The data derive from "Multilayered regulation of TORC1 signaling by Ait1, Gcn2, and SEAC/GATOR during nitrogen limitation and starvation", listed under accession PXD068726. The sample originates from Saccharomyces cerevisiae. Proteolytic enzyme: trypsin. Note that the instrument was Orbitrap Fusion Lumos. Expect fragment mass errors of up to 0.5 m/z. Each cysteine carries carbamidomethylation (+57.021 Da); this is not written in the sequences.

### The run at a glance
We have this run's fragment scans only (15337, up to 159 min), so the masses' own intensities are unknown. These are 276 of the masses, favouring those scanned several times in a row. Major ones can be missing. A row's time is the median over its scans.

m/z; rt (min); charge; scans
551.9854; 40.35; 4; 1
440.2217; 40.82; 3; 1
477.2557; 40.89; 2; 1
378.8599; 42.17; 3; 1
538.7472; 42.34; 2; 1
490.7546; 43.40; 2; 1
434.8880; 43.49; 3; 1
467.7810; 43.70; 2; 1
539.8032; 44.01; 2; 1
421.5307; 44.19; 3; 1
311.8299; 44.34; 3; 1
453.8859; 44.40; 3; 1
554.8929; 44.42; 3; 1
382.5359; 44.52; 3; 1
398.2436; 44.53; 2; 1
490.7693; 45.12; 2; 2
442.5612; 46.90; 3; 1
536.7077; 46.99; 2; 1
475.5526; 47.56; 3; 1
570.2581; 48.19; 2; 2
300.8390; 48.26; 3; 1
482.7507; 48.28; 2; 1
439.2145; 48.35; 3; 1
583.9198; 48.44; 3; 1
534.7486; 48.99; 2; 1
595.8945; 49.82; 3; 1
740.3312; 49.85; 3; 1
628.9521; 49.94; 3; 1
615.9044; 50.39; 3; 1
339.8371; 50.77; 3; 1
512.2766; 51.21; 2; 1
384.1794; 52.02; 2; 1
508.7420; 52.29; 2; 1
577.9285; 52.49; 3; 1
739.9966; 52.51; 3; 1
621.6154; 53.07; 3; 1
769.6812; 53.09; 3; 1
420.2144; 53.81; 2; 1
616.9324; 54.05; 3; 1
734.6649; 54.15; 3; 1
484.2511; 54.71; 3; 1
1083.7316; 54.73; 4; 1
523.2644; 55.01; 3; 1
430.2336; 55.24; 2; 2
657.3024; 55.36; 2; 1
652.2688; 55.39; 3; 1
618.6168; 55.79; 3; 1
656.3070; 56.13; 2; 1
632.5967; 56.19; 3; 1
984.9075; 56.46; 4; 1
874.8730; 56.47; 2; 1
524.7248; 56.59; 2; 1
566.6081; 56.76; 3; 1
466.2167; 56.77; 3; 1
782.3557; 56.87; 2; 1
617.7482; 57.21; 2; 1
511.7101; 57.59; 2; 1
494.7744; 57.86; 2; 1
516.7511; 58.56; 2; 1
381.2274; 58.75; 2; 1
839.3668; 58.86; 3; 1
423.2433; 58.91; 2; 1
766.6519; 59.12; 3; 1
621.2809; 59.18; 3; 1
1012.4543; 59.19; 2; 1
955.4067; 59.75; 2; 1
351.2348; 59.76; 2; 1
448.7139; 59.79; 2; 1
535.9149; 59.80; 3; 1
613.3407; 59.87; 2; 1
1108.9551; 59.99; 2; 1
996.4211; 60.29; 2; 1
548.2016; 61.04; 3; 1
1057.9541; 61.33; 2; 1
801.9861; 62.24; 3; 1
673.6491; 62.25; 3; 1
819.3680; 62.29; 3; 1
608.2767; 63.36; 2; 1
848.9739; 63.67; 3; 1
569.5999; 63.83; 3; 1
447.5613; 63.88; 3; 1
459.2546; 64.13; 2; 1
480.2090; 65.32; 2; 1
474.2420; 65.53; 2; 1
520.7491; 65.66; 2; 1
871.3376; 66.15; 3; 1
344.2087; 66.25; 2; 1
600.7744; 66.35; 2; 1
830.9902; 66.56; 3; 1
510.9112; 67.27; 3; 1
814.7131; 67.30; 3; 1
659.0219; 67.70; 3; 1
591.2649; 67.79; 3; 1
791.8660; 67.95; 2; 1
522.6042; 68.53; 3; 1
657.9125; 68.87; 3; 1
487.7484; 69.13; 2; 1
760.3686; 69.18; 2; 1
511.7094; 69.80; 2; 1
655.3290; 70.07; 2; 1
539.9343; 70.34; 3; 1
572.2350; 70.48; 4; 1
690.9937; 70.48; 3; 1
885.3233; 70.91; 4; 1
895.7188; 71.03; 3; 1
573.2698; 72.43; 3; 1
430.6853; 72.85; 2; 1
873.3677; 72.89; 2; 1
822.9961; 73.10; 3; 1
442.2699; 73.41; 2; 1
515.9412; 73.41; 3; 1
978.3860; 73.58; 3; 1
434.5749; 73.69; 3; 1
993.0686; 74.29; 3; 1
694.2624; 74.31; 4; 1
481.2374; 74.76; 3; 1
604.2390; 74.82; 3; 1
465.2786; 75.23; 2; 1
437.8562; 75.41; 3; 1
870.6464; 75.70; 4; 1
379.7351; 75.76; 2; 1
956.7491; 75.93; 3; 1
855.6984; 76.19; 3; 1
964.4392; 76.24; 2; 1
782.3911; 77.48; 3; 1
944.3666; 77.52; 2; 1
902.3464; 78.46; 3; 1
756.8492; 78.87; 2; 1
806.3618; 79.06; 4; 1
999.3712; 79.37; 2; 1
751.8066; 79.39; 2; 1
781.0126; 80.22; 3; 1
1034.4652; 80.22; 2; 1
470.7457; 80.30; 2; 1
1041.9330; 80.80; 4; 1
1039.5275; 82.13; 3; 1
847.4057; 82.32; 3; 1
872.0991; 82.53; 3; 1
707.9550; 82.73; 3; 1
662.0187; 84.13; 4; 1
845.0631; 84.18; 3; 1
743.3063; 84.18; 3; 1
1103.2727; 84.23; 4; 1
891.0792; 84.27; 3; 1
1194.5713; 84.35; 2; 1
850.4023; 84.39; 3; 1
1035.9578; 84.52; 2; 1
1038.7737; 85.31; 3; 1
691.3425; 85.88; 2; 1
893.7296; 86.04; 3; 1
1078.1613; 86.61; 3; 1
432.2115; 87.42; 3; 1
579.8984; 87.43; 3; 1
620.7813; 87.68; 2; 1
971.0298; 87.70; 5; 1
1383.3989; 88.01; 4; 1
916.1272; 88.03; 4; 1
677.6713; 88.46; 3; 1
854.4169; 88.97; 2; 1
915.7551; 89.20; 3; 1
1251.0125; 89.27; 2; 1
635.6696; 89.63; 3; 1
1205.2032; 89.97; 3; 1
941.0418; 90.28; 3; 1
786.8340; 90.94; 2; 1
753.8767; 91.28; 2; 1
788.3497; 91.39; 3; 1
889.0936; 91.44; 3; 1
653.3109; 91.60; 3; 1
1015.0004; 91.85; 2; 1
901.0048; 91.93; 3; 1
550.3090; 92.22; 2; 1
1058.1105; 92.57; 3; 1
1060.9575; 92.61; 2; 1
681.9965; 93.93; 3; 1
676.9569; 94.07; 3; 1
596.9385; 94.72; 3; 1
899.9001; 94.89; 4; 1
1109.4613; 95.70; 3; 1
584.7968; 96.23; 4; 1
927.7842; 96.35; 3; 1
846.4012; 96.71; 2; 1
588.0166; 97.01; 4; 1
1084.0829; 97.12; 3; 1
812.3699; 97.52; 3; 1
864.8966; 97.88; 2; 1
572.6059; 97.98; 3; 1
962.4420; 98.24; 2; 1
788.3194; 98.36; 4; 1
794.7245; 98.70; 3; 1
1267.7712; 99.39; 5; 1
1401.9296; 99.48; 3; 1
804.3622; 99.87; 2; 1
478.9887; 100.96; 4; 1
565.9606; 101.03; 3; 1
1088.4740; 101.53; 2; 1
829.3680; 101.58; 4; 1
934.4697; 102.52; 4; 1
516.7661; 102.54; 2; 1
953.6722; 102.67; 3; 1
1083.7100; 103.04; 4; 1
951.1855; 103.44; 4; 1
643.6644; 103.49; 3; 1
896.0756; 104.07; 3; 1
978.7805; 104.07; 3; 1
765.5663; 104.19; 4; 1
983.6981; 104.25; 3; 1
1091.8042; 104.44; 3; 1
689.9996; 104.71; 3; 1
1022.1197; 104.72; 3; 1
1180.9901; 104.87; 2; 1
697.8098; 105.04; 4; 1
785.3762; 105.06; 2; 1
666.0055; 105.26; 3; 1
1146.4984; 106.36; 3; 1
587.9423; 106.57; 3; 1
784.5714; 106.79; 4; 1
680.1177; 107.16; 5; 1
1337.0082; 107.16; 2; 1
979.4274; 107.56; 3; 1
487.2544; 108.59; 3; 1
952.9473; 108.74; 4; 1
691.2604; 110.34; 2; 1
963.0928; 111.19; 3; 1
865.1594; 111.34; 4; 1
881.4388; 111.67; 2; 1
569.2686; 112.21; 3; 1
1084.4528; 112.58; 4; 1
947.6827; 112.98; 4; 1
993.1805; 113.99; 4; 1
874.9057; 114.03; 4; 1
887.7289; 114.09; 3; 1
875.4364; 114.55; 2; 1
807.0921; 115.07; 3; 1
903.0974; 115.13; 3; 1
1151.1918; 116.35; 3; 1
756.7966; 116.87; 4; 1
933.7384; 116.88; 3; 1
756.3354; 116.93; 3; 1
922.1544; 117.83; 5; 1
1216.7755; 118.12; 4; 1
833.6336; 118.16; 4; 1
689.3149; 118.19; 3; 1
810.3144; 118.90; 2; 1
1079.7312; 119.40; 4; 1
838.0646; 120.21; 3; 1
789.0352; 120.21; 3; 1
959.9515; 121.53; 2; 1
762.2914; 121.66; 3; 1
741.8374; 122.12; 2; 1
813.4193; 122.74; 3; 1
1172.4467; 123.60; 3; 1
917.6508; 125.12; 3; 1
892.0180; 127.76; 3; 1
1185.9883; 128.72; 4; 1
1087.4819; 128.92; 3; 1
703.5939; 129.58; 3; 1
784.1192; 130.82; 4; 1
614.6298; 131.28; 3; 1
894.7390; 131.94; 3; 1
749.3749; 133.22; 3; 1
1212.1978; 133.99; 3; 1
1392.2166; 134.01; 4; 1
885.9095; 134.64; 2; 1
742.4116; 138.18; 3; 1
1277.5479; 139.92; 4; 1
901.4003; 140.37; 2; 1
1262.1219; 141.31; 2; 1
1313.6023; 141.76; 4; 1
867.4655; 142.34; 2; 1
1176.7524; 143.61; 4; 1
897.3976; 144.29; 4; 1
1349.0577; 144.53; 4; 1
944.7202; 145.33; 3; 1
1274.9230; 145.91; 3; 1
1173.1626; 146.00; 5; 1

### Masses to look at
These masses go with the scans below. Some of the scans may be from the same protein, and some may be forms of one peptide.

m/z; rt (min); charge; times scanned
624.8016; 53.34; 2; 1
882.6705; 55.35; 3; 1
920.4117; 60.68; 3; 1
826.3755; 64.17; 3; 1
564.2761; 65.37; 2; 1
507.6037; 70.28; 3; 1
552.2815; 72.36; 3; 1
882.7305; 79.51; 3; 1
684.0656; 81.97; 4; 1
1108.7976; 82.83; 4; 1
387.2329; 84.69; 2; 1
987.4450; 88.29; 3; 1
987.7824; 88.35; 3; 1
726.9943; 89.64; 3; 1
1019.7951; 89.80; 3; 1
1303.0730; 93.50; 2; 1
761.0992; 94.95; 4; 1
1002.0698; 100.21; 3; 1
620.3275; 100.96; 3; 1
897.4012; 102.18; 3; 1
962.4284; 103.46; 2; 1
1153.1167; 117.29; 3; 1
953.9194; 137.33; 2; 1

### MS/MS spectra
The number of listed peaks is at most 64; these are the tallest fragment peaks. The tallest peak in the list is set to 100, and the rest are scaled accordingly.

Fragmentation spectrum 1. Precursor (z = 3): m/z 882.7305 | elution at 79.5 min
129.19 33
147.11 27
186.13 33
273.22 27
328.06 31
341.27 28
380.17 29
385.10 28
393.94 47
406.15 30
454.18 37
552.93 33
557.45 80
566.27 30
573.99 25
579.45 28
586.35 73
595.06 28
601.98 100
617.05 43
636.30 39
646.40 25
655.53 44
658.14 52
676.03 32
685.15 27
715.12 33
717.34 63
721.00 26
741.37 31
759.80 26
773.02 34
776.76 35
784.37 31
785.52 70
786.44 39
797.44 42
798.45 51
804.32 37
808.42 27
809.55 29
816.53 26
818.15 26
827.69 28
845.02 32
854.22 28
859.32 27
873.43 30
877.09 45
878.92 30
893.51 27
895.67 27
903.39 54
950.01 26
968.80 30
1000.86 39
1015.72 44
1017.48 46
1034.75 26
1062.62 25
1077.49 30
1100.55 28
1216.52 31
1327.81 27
Suggested sequence: RDTNTESVNNANISCDTS[Phospho]PLQTK via the M+1 peak
Reliability: favoured
Alternatives: RDTNTESVNNANISCDTSPLQT[Phospho]K via the M+1 peak, outside chance
The fragments leave the site open.
Protein: tRNA (guanosine(18)-2'-O)-methyltransferase (TRM3, Q07527)
Fragment matches, taking the likeliest candidate: {"y1": 147.11, "y5": 586.35, "y10": 1216.52, "b6": 717.34, "b7": 804.32, "b8": 903.39, "b9": 1017.48, "b10++": 566.27, "b11++": 601.98, "a1 or y1-H2O": 129.19}

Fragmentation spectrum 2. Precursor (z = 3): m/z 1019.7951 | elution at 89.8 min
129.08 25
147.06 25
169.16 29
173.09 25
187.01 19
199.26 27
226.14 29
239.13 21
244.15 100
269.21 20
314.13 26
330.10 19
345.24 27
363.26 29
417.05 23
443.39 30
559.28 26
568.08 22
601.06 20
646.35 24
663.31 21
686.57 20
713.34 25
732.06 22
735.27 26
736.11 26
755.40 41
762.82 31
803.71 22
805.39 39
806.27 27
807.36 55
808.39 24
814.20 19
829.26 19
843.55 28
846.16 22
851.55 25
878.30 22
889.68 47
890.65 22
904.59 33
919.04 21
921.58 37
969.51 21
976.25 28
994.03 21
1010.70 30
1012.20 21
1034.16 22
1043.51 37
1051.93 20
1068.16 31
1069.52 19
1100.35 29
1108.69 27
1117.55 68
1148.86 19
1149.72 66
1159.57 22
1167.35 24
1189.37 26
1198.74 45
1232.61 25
Suggested sequence: ADFTNNPVNGYNESDHGRM[Oxidation]S[Phospho]PVLTTPK
Reliability: favoured
Alternatives: ADFTNNPVNGYNES[Phospho]DHGRM[Oxidation]SPVLTTPK, outside chance
The fragments leave the site open.
Protein: DBF2 kinase activator protein MOB1 (MOB1, P40484)
Fragment matches, taking the likeliest candidate: {"y1": 147.06, "y2": 244.15, "y3": 345.24, "y3++": 173.09, "y5": 559.28, "y7": 755.40, "y9": 1069.52, "y20++": 1149.72, "b2": 187.01, "b6": 663.31, "b19++": 1068.16, "y1-H2O": 129.08, "y2-H2O": 226.14, "y18-H3PO4++": 994.03, "y19++ or y20-H3PO4++": 1100.35}

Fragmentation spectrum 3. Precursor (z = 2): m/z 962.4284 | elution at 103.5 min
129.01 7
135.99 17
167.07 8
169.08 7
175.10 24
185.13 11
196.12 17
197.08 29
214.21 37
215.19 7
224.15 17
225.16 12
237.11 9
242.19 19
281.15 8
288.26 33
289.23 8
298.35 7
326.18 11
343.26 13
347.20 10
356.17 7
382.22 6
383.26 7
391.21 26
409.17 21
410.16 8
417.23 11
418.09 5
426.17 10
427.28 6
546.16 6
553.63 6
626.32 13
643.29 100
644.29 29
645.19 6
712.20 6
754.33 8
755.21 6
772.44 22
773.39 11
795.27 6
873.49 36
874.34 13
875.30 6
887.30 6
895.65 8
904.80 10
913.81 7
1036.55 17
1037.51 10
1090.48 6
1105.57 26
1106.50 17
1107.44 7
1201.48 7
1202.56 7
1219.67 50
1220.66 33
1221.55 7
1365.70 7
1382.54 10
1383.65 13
Suggested sequence: QLTTYNS[Phospho]YTEPEELR
Reliability: probable
Alternatives: QLTTY[Phospho]NSYTEPEELR, outside chance
The fragments leave the site open.
Protein: Protein FMP27, mitochondrial (FMP27, Q06179)
Fragment matches, taking the likeliest candidate: {"y1": 175.10, "y2": 288.26, "y3": 417.23, "y5": 643.29, "y6": 772.44, "y7": 873.49, "y8": 1036.55, "b2": 242.19, "b3": 343.26, "y5-NH3": 626.32, "y6-H2O": 754.33, "y9-H3PO4": 1105.57, "y10-H3PO4": 1219.67, "y11-H3PO4": 1382.54, "b2-H2O": 224.15, "b3-NH3": 326.18, "b4-H2O": 426.17, "a2": 214.21, "Imm-Y": 135.99, "y5 iso1": 644.29, "y6 iso1": 773.39, "y7 iso1": 874.34, "y8 iso1": 1037.51, "y9-H3PO4 iso1": 1106.50, "y10-H3PO4 iso1": 1220.66}

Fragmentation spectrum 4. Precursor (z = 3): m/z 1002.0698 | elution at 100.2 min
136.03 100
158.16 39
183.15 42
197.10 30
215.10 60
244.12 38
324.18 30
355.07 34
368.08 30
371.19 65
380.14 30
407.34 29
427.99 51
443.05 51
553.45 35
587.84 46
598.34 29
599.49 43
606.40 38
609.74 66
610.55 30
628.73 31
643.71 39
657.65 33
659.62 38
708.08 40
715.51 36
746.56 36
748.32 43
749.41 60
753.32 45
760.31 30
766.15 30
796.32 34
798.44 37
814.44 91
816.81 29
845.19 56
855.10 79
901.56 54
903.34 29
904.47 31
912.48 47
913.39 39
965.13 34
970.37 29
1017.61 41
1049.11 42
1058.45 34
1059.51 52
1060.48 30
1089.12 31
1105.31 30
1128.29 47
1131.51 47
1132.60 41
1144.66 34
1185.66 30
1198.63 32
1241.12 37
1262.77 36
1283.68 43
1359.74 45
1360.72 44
Suggested sequence: unidentified

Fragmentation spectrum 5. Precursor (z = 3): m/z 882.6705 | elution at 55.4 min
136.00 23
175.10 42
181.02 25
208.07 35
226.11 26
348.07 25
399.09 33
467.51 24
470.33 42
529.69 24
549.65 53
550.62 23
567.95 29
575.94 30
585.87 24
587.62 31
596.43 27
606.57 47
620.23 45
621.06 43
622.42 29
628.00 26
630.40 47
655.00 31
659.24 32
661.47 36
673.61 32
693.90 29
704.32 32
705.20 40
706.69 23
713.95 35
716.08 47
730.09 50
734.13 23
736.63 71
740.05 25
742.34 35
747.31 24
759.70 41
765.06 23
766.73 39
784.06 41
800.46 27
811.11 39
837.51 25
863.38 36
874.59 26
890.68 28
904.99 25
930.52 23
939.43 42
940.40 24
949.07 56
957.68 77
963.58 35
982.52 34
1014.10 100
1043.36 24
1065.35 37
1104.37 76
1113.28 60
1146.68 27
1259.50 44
Suggested sequence: S[Phospho]SS[Phospho]PTLSTSQNHNSEDNDDASHR
Reliability: outside chance
Alternatives: SS[Phospho]S[Phospho]PTLSTSQNHNSEDNDDASHR, outside chance; SSS[Phospho]PT[Phospho]LSTSQNHNSEDNDDASHR, outside chance; S[Phospho]S[Phospho]SPTLSTSQNHNSEDNDDASHR, outside chance
The fragments leave the site open.
Protein: Recombination protein 107 (REC107, P21651), if the peptide is right
Fragment matches, taking the likeliest candidate: {"y1": 175.10, "y3": 399.09, "y4": 470.33, "y9++": 529.69, "y11": 1259.50, "y11++": 630.40, "y15++": 863.38, "y15+++": 575.94, "y17++": 957.68, "y18++": 1014.10, "y20++": 1113.28, "b5": 620.23, "y16-H2O++": 904.99, "b18-H3PO4++": 982.52}

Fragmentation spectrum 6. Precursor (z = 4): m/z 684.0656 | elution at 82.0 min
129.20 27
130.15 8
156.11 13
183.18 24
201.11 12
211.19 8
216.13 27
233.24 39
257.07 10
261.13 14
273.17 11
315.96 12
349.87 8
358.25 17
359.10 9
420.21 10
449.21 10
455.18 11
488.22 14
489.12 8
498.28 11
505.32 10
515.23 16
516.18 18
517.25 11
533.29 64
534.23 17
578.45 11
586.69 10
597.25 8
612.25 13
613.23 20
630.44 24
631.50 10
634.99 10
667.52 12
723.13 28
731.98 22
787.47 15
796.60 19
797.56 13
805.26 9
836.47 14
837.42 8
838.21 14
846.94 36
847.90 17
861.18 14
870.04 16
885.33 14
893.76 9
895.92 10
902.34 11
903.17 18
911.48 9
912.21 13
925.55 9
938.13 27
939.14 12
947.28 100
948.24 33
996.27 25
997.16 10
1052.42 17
Suggested sequence: LFGTNPIAETEES[Phospho]GNEKEEESSKK
Reliability: favoured
Alternatives: LFGTNPIAET[Phospho]EESGNEKEEESSKK, outside chance
The fragments leave the site open.
Protein: Nucleolar protein 12 (NOP12, Q08208)
Fragment matches, taking the likeliest candidate: {"y4": 449.21, "y5": 578.45, "y15++": 895.92, "y17++": 996.27, "b2": 261.13, "b5": 533.29, "b6": 630.44, "b16++": 885.33, "y12-H3PO4++": 667.52, "y13-H3PO4++": 731.98, "y15-H3PO4++": 846.94, "y17-H3PO4++": 947.28, "b6-H2O": 612.25, "b9-H2O": 925.55, "a2": 233.24, "y7 or b16-H3PO4++": 836.47, "b5 iso1": 534.23, "b6 iso1": 631.50}

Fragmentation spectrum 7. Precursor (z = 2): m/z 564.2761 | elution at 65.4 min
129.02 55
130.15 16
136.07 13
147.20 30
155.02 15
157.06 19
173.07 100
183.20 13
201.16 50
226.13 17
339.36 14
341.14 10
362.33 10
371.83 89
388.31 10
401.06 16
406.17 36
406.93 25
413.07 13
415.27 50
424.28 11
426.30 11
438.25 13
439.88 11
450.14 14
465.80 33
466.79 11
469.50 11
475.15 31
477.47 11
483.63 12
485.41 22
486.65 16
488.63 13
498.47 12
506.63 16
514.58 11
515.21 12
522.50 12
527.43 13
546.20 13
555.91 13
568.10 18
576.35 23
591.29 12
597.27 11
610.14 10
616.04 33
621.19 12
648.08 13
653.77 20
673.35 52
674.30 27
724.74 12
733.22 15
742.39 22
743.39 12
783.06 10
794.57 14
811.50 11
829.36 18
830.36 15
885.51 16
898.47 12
Suggested sequence: LSSS[Phospho]PTSQIK
Reliability: probable
Alternatives: LSS[Phospho]SPTSQIK, outside chance
The fragments leave the site open.
Protein: Uncharacterized protein YOR019W (YOR019W, Q99248)
Fragment matches, taking the likeliest candidate: {"y1": 147.20, "y3": 388.31, "y4": 475.15, "y5": 576.35, "y6": 673.35, "b2": 201.16, "y1-H2O": 129.02, "y7-H3PO4": 742.39, "y7-H3PO4++": 371.83, "y8-H3PO4": 829.36, "y8-H3PO4++": 415.27, "b2-H2O": 183.20, "a2": 173.07, "y6 iso1": 674.30, "y7-H3PO4 iso1": 743.39}

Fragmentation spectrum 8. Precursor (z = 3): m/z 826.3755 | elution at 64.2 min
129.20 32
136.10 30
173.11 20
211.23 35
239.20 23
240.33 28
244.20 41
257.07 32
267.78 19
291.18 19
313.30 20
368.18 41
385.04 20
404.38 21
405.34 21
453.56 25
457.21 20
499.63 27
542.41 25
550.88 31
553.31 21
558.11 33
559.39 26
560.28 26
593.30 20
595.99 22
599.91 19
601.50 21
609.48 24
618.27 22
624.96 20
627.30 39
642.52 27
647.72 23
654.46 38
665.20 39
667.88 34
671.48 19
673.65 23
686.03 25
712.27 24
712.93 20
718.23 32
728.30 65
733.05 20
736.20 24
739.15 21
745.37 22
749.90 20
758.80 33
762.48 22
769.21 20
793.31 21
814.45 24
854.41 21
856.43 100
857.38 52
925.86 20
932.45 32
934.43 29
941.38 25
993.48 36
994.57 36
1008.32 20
Suggested sequence: no peptide assigned

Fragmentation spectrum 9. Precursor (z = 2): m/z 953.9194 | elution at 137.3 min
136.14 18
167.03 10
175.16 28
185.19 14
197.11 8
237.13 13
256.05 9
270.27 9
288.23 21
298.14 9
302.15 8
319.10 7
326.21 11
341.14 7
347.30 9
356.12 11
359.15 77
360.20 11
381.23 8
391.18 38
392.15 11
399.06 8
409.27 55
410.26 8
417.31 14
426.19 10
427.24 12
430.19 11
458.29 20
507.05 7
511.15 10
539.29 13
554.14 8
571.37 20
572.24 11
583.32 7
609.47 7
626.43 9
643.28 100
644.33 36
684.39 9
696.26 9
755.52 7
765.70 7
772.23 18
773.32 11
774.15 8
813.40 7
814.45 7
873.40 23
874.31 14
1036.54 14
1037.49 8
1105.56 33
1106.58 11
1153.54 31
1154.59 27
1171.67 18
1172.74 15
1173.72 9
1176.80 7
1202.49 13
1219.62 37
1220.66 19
Against scan 3, this peptide measures about 17.02 Da lighter. The peaks in common include that scan's y1, y2, y3, y5, y7 and y8. Shifted by that mass: scan 3's b3 to 326.21.
Suggested sequence: [Gln->pyro-Glu]-QLTTYNS[Phospho]YTEPEELR
Reliability: probable
Alternatives: none close
Protein: Protein FMP27, mitochondrial (FMP27, Q06179)
Fragment matches: {"y1": 175.16, "y2": 288.23, "y3": 417.31, "y5": 643.28, "y7": 873.40, "y8": 1036.54, "b3": 326.21, "b4": 427.24, "y2-H2O": 270.27, "y5-NH3": 626.43, "y6-NH3": 755.52, "y9-H3PO4": 1105.56, "y10-H3PO4": 1219.62, "b4-H2O": 409.27, "a2": 197.11, "a3": 298.14, "Imm-Y": 136.14, "y5 iso1": 644.33, "y7 iso1": 874.31, "y9-H3PO4 iso1": 1106.58, "y10-H3PO4 iso1": 1220.66}

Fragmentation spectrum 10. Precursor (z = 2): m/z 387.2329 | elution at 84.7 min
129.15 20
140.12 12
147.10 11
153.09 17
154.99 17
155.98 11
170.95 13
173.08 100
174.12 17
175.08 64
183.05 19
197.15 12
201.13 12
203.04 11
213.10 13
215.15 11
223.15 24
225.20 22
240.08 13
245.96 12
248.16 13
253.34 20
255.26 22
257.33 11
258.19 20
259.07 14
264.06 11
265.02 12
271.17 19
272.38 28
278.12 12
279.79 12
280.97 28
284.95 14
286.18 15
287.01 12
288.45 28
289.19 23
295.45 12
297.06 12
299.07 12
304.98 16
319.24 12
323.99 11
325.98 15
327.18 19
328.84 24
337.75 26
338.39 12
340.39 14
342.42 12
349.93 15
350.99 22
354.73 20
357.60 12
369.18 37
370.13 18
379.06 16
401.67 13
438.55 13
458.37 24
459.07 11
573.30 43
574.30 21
Suggested sequence: SLDGLIR
Reliability: favoured
Alternatives: none close
Fragment matches: {"y1": 175.08, "y4": 458.37, "y5": 573.30, "b2": 201.13, "b2-H2O": 183.05, "a2": 173.08, "y5 iso1": 574.30}

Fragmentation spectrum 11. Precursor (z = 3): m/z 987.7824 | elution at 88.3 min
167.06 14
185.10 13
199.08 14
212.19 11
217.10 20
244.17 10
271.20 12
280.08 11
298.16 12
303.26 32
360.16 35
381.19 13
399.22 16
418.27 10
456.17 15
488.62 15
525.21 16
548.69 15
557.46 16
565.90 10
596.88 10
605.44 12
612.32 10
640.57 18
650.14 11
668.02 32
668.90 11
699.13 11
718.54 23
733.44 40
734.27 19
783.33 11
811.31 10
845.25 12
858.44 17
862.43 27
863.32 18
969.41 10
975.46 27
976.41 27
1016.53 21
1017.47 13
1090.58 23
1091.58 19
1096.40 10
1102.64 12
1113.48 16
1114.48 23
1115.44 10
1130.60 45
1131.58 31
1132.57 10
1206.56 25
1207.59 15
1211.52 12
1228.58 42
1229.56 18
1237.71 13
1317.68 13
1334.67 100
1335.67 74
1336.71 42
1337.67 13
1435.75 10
Suggested sequence: NRANS[Phospho]STSSENPSLTPFDIESNNDRK via the M+1 peak
Reliability: uncertain
Alternatives: NRANSS[Phospho]TSSENPSLTPFDIESNNDRK via the M+1 peak, outside chance; NRANSST[Phospho]SSENPSLTPFDIESNNDRK via the M+1 peak, outside chance; NRANSSTS[Phospho]SENPSLTPFDIESNNDRK via the M+1 peak, outside chance
The fragments leave the site open.
Protein: Heat shock transcription factor (HSF1, P10961)
Fragment matches, taking the likeliest candidate: {"y2": 303.26, "y3": 418.27, "y6": 733.44, "y7": 862.43, "y8": 975.46, "y9": 1090.58, "y10": 1237.71, "y11": 1334.67, "y11++": 668.02, "y12": 1435.75, "y12++": 718.54, "b2": 271.20, "b4": 456.17, "b7": 811.31, "b10": 1114.48, "b11": 1228.58, "y11-NH3": 1317.68, "b5-H3PO4": 525.21, "b6-H3PO4": 612.32, "b10-H3PO4": 1016.53, "b10-H2O": 1096.40, "b11-H3PO4": 1130.60, "b11-NH3": 1211.52, "b11-H3PO4++": 565.90, "a7": 783.33, "y6 iso1": 734.27, "y7 iso1": 863.32, "b10-H3PO4 iso1": 1017.47, "y9 iso1": 1091.58, "b10 iso1": 1115.44, "b11-H3PO4 iso1": 1131.58, "b11 iso1": 1229.56, "y11 iso1": 1335.67}

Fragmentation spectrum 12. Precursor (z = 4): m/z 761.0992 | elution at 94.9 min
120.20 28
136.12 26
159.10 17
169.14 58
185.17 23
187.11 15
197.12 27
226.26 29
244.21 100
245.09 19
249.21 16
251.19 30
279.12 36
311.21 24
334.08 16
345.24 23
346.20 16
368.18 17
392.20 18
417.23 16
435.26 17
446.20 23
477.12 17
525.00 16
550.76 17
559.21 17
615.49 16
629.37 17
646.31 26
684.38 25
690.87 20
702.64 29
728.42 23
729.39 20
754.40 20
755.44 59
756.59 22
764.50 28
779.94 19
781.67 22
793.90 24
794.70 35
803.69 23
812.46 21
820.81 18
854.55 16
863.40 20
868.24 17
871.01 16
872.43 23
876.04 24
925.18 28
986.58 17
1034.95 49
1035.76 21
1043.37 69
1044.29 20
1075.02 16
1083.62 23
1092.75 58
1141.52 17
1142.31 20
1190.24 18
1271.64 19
Suggested sequence: ADFTNNPVNGYNESDHGRMS[Phospho]PVLTTPK
Reliability: probable
Alternatives: ADFTNNPVNGYNES[Phospho]DHGRMSPVLTTPK, outside chance
The fragments leave the site open.
Protein: DBF2 kinase activator protein MOB1 (MOB1, P40484)
Fragment matches, taking the likeliest candidate: {"y2": 244.21, "y3": 345.24, "y4": 446.20, "y5": 559.21, "y7": 755.44, "y14++": 803.69, "y15++": 868.24, "y16++": 925.18, "y18++": 1034.95, "y19+++": 728.42, "y20++": 1141.52, "y21++": 1190.24, "y21+++": 793.90, "b2": 187.11, "b3": 334.08, "b4": 435.26, "y14-H3PO4++": 754.40, "y16-H3PO4++": 876.04, "y19-H3PO4++": 1043.37, "b2-H2O": 169.14, "b4-H2O": 417.23, "b6-NH3": 646.31, "a2": 159.10, "Imm-F": 120.20, "Imm-Y": 136.12, "y7 iso1": 756.59}

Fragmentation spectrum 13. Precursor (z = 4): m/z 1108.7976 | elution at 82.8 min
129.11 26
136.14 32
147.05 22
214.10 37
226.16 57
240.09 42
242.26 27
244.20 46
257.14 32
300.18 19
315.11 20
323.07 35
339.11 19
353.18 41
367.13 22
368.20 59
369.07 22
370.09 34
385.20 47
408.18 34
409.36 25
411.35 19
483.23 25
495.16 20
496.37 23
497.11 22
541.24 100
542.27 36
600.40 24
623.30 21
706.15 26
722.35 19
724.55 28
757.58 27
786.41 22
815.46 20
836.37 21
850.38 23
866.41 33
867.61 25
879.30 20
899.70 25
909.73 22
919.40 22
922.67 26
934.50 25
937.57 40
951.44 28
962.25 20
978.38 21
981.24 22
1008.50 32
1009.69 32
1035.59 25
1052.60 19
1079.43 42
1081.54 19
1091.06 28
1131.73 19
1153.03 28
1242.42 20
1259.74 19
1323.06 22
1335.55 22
Suggested sequence: unidentified

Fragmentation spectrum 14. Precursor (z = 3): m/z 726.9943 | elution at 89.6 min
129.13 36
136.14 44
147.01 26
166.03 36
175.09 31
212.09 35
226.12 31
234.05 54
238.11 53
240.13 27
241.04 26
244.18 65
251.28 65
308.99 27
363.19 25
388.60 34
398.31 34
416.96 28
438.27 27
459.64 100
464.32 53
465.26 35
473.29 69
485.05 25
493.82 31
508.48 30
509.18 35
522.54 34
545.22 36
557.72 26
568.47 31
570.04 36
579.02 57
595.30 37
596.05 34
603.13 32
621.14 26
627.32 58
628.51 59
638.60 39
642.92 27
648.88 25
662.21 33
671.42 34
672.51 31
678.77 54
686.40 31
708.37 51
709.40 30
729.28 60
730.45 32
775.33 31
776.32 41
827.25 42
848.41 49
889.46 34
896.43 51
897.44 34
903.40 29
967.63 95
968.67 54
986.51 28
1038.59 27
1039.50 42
Suggested sequence: IHSEQLAS[Phospho]PAAS[Phospho]VTYTTSR
Reliability: uncertain
Alternatives: IHSEQLAS[Phospho]PAASVT[Phospho]YTTSR, uncertain
The fragments leave the site open.
Protein: GTPase-activating protein BEM3 (BEM3, P32873)
Fragment matches, taking the likeliest candidate: {"y1": 175.09, "y3": 363.19, "y4": 464.32, "y5": 627.32, "b5": 595.30, "b6": 708.37, "b9++": 522.54, "b10++": 557.72, "y8-H3PO4": 896.43, "y10-H3PO4": 1038.59, "b8-H3PO4": 848.41, "b9-H3PO4++": 473.29, "Imm-Y": 136.14, "b6 iso1": 709.40, "y8-H3PO4 iso1": 897.44}

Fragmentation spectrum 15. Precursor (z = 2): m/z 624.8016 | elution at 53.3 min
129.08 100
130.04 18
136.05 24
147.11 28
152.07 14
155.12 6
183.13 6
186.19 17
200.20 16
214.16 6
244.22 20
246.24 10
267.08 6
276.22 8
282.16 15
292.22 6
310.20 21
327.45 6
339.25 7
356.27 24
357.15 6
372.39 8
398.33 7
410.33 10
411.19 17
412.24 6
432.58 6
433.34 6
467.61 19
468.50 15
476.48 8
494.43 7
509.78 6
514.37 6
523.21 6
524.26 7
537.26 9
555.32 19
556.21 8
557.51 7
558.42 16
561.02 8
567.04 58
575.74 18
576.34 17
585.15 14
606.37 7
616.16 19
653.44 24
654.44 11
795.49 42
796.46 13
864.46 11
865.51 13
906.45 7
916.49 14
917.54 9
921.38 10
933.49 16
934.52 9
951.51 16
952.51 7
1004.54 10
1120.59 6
Suggested sequence: KASS[Phospho]PSSLTYK
Reliability: probable
Alternatives: KAS[Phospho]SPSSLTYK, outside chance
The fragments leave the site open.
Protein: Histone H1 (HHO1, P53551)
Fragment matches, taking the likeliest candidate: {"y1": 147.11, "y2": 310.20, "y3": 411.19, "y4": 524.26, "y7": 795.49, "y7++": 398.33, "y10": 1120.59, "y10++": 561.02, "b2": 200.20, "b5++": 276.22, "y1-H2O": 129.08, "y2-H2O": 292.22, "y8-H3PO4": 864.46, "y9-H3PO4": 951.51, "y9-H3PO4++": 476.48, "b2-NH3": 183.13, "b4-H3PO4": 356.27, "b9-H2O": 921.38, "b10-H3PO4": 1004.54, "a5": 523.21, "prec-H3PO4++": 575.74, "Imm-Y": 136.05, "b4-H3PO4 iso1": 357.15, "y3 iso1": 412.24, "y7 iso1": 796.46, "y9-H3PO4 iso1": 952.51}

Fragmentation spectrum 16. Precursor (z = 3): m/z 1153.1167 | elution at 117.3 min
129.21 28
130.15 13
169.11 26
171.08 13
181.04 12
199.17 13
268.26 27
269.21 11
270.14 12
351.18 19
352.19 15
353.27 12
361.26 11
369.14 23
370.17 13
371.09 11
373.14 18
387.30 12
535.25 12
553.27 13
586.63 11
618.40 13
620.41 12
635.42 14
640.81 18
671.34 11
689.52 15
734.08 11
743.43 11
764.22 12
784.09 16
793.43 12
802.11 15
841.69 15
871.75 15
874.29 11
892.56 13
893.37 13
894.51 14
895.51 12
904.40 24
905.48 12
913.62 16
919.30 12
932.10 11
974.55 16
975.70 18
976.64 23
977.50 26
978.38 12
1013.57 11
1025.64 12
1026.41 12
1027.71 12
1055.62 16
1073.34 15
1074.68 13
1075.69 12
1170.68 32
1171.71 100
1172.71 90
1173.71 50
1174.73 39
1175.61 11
Suggested sequence: no reliable match

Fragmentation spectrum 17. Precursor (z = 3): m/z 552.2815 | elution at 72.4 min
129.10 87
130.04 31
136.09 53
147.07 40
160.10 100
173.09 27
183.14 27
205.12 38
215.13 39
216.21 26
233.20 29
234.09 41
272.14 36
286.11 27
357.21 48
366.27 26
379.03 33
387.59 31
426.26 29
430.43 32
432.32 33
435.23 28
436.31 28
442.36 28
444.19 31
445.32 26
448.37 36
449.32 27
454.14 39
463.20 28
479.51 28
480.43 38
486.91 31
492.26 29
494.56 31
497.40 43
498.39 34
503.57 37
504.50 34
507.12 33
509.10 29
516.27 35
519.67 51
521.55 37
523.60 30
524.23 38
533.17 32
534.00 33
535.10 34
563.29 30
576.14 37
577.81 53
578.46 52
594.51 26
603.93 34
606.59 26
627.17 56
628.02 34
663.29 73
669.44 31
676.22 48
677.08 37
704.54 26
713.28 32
Suggested sequence: MTAVINNHLHS[Phospho]PLK
Reliability: secure
Alternatives: none close
Protein: GTPase-activating protein BEM3 (BEM3, P32873)
Fragment matches: {"y1": 147.07, "y3": 357.21, "y4": 524.23, "b2": 233.20, "b5": 516.27, "y4-H3PO4": 426.26, "y5-H3PO4": 563.29, "b3-H2O": 286.11, "a2": 205.12, "prec-H3PO4+++": 519.67}

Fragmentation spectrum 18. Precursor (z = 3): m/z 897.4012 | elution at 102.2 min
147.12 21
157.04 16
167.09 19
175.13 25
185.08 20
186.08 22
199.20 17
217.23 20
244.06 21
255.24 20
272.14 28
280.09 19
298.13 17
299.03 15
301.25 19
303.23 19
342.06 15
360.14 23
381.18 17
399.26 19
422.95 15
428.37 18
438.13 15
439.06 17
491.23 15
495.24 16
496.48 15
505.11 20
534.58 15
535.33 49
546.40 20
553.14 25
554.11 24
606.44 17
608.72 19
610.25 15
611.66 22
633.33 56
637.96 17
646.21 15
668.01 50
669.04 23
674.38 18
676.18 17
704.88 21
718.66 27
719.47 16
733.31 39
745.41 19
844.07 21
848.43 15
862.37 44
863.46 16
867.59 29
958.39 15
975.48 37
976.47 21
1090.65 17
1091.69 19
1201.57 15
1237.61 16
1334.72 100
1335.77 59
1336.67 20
Suggested sequence: ANSSTSSENPS[Phospho]LTPFDIESNNDRK
Reliability: outside chance
Alternatives: ANSSTSSENPSLT[Phospho]PFDIESNNDRK, outside chance; ANSSTSS[Phospho]ENPSLTPFDIESNNDRK, outside chance; ANSSTS[Phospho]SENPSLTPFDIESNNDRK, outside chance
The fragments leave the site open.
Protein: Heat shock transcription factor (HSF1, P10961), if the peptide is right
Fragment matches, taking the likeliest candidate: {"y1": 147.12, "y2": 303.23, "y5": 646.21, "y6": 733.31, "y7": 862.37, "y8": 975.48, "y9": 1090.65, "y10": 1237.61, "y11": 1334.72, "y11++": 668.01, "b2": 186.08, "b4": 360.14, "b4-H2O": 342.06, "b10-NH3 or y8-NH3": 958.39, "y7 iso1": 863.46, "y8 iso1": 976.47, "y11 iso1": 1335.77}

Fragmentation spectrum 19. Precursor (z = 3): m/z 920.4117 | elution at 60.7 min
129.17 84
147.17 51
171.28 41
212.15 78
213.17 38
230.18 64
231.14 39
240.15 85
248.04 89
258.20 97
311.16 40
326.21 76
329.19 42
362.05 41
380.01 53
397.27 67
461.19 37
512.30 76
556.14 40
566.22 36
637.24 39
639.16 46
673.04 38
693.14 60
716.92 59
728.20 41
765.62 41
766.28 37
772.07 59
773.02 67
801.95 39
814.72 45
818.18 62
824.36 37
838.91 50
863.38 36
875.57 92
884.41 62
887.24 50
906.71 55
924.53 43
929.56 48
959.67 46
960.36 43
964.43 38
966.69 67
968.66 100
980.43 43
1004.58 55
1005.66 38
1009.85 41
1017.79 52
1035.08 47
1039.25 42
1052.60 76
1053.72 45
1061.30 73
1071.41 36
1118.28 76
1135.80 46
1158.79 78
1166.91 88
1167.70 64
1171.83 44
Suggested sequence: LGSAPNNAGEDSDNNSIRTTST[Phospho]NNTK via the M+1 peak
Reliability: outside chance
Alternatives: LGSAPNNAGEDSDNNSIRTTS[Phospho]TNNTK via the M+1 peak, outside chance; LGSAPNNAGEDSDNNSIRTT[Phospho]STNNTK via the M+1 peak, outside chance; LGSAPNNAGEDSDNNS[Phospho]IRTTSTNNTK via the M+1 peak, outside chance
The fragments leave the site open.
Protein: Protein BZZ1 (BZZ1, P38822)
Fragment matches, taking the likeliest candidate: {"y1": 147.17, "y2": 248.04, "y3": 362.05, "y13++": 766.28, "y16++": 924.53, "y18++": 1017.79, "y21++": 1166.91, "b3": 258.20, "b4": 329.19, "a3": 230.18}

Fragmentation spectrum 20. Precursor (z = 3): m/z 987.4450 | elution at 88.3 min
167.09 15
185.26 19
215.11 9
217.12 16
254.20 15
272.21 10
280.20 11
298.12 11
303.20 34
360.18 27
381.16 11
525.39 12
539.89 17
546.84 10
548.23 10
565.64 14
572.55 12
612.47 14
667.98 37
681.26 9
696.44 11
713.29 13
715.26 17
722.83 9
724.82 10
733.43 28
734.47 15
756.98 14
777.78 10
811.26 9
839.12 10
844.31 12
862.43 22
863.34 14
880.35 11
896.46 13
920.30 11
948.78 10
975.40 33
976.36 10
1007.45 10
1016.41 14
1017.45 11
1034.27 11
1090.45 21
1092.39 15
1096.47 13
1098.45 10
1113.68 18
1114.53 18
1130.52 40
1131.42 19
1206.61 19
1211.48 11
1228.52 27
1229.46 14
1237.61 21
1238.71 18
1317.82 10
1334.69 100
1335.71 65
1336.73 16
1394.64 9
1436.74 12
Suggested sequence: NRANSS[Phospho]TSSENPSLTPFDIESNNDRK
Reliability: outside chance
Alternatives: NRANS[Phospho]STSSENPSLTPFDIESNNDRK, outside chance; NRANSST[Phospho]SSENPSLTPFDIESNNDRK, outside chance; NRANSSTS[Phospho]SENPSLTPFDIESNNDRK, outside chance
The fragments leave the site open.
Protein: Heat shock transcription factor (HSF1, P10961)
Fragment matches, taking the likeliest candidate: {"y2": 303.20, "y6": 733.43, "y7": 862.43, "y8": 975.40, "y9": 1090.45, "y10": 1237.61, "y11": 1334.69, "y11++": 667.98, "b5++": 272.21, "b7": 811.26, "b11": 1228.52, "b2-NH3": 254.20, "b7-H3PO4": 713.29, "b8-H2O": 880.35, "b10-H3PO4": 1016.41, "b10-H2O": 1096.47, "b11-H3PO4": 1130.52, "b11-NH3": 1211.48, "y6 iso1": 734.47, "y7 iso1": 863.34, "y8 iso1": 976.36, "b10-H3PO4 iso1": 1017.45, "b11-H3PO4 iso1": 1131.42, "b11 iso1": 1229.46, "y10 iso1": 1238.71, "y11 iso1": 1335.71}

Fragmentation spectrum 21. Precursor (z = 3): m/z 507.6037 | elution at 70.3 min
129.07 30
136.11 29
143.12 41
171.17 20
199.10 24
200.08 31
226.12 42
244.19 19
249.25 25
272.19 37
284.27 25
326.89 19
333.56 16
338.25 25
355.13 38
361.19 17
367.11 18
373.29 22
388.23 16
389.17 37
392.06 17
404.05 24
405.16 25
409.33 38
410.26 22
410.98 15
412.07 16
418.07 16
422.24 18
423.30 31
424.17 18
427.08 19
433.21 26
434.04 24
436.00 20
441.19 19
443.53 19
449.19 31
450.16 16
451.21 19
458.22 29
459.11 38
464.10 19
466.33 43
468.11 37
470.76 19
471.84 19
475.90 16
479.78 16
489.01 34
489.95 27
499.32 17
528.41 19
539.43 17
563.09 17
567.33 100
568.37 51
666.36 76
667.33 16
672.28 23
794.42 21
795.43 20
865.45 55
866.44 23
Suggested sequence: ENELAVAQVTGHPR
Reliability: secure
Alternatives: none close
Protein: L-2-aminoadipate reductase (LYS2, P07702)
Fragment matches: {"y2": 272.19, "y3": 409.33, "y4": 466.33, "y5": 567.33, "y5++": 284.27, "y6": 666.36, "y7": 794.42, "y8": 865.45, "y8++": 433.21, "b2": 244.19, "b3": 373.29, "b10++": 528.41, "b2-H2O": 226.12, "a4": 458.22, "b3-H2O or b7-H2O++": 355.13, "y6 iso1": 667.33, "y8 iso1": 866.44}

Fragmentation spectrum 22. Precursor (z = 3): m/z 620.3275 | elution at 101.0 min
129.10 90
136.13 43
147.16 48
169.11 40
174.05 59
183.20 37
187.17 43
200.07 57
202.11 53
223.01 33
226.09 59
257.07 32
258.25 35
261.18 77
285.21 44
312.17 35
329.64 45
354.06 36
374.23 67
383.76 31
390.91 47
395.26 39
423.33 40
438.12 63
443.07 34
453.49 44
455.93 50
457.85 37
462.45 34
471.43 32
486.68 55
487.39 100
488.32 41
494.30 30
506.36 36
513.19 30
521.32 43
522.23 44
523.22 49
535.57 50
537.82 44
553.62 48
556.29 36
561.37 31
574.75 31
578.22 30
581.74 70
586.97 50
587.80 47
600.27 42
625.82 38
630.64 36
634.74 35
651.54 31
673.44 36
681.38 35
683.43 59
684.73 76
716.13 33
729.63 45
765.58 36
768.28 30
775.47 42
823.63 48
Suggested sequence: NSTPLSSHLAS[Phospho]PVILNK via the M+1 peak
Reliability: favoured
Alternatives: none close
Protein: GTPase-activating protein BEM3 (BEM3, P32873), if the peptide is right
Fragment matches: {"y1": 147.16, "y2": 261.18, "y3": 374.23, "y4": 487.39, "y6": 683.43, "y12++": 673.44, "b2": 202.11, "b5": 513.19, "b6": 600.27, "y1-H2O": 129.10, "a2": 174.05, "y4 iso1": 488.32}

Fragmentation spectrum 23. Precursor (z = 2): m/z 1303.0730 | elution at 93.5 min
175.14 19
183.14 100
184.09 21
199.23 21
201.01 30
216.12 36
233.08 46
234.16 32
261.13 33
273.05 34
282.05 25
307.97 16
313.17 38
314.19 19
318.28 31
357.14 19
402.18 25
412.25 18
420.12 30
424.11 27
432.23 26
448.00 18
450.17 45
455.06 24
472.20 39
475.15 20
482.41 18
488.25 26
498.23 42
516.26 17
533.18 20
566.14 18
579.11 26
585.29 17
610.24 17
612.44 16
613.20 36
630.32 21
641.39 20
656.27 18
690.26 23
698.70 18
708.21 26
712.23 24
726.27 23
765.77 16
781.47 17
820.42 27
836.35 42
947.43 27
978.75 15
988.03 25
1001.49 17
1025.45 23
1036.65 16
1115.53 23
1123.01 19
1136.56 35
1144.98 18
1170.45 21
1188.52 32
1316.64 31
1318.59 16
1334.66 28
Suggested sequence: LFGTNPIAETEES[Phospho]GNEKEEESSK
Reliability: probable
Alternatives: LFGTNPIAET[Phospho]EESGNEKEEESSK, outside chance
The fragments leave the site open.
Protein: Nucleolar protein 12 (NOP12, Q08208)
Fragment matches, taking the likeliest candidate: {"y4": 450.17, "y5": 579.11, "y6": 708.21, "y7": 836.35, "y10": 1136.56, "y13++": 781.47, "b2": 261.13, "b3": 318.28, "b5": 533.18, "b6": 630.32, "y4-H2O": 432.23, "y6-H2O": 690.26, "y8-H2O": 947.43, "y12-H3PO4": 1334.66, "b5-NH3": 516.26, "b6-H2O": 612.44, "b6-NH3": 613.20, "b7-NH3": 726.27, "a2": 233.08}

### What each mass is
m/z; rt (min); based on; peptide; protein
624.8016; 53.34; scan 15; KASS[Phospho]PSSLTYK (site uncertain); HHO1
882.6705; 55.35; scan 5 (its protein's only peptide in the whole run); S[Phospho]SS[Phospho]PTLSTSQNHNSEDNDDASHR (only a guess); REC107, if the peptide is right (rests on one peptide)
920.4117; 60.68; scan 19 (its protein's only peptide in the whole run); LGSAPNNAGEDSDNNSIRTTST[Phospho]NNTK via the M+1 peak (site uncertain); BZZ1 (rests on one peptide)
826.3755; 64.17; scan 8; unknown; -
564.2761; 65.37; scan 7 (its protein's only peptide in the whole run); LSSS[Phospho]PTSQIK (site uncertain); YOR019W (rests on one peptide)
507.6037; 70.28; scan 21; ENELAVAQVTGHPR; LYS2
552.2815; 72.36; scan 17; MTAVINNHLHS[Phospho]PLK; BEM3
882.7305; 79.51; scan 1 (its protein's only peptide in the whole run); RDTNTESVNNANISCDTS[Phospho]PLQTK via the M+1 peak (site uncertain); TRM3 (rests on one peptide)
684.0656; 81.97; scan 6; LFGTNPIAETEES[Phospho]GNEKEEESSKK (site uncertain); NOP12
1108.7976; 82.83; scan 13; unknown; -
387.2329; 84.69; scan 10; SLDGLIR (uncertain); -
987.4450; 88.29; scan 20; NRANSS[Phospho]TSSENPSLTPFDIESNNDRK (site uncertain); HSF1
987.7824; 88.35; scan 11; NRANS[Phospho]STSSENPSLTPFDIESNNDRK via the M+1 peak (site uncertain); HSF1
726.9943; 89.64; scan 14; IHSEQLAS[Phospho]PAAS[Phospho]VTYTTSR (site uncertain); BEM3
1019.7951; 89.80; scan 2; ADFTNNPVNGYNESDHGRM[Oxidation]S[Phospho]PVLTTPK (site uncertain); MOB1
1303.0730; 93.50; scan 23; LFGTNPIAETEES[Phospho]GNEKEEESSK (site uncertain); NOP12
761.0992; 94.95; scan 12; ADFTNNPVNGYNESDHGRMS[Phospho]PVLTTPK (site uncertain); MOB1
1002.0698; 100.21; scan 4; unknown; -
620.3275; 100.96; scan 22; NSTPLSSHLAS[Phospho]PVILNK via the M+1 peak (uncertain); BEM3, if the peptide is right
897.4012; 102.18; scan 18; ANSSTSSENPS[Phospho]LTPFDIESNNDRK (only a guess); HSF1, if the peptide is right
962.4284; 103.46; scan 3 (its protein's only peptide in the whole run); QLTTYNS[Phospho]YTEPEELR (site uncertain); FMP27 (rests on one peptide)
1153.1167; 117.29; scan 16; unknown; -
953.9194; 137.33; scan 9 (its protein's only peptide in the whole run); [Gln->pyro-Glu]-QLTTYNS[Phospho]YTEPEELR; FMP27 (rests on one peptide)

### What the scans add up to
- Scans 6 and 23: 2 peptides of Nucleolar protein 12 (NOP12, Q08208). These scans cover residues 172-195 of its 459 residues.
- Scans 14 and 17: 2 peptides of GTPase-activating protein BEM3 (BEM3, P32873). These scans cover residues 199-217 and 244-257 of its 1128 residues. Scan 22 may belong here too.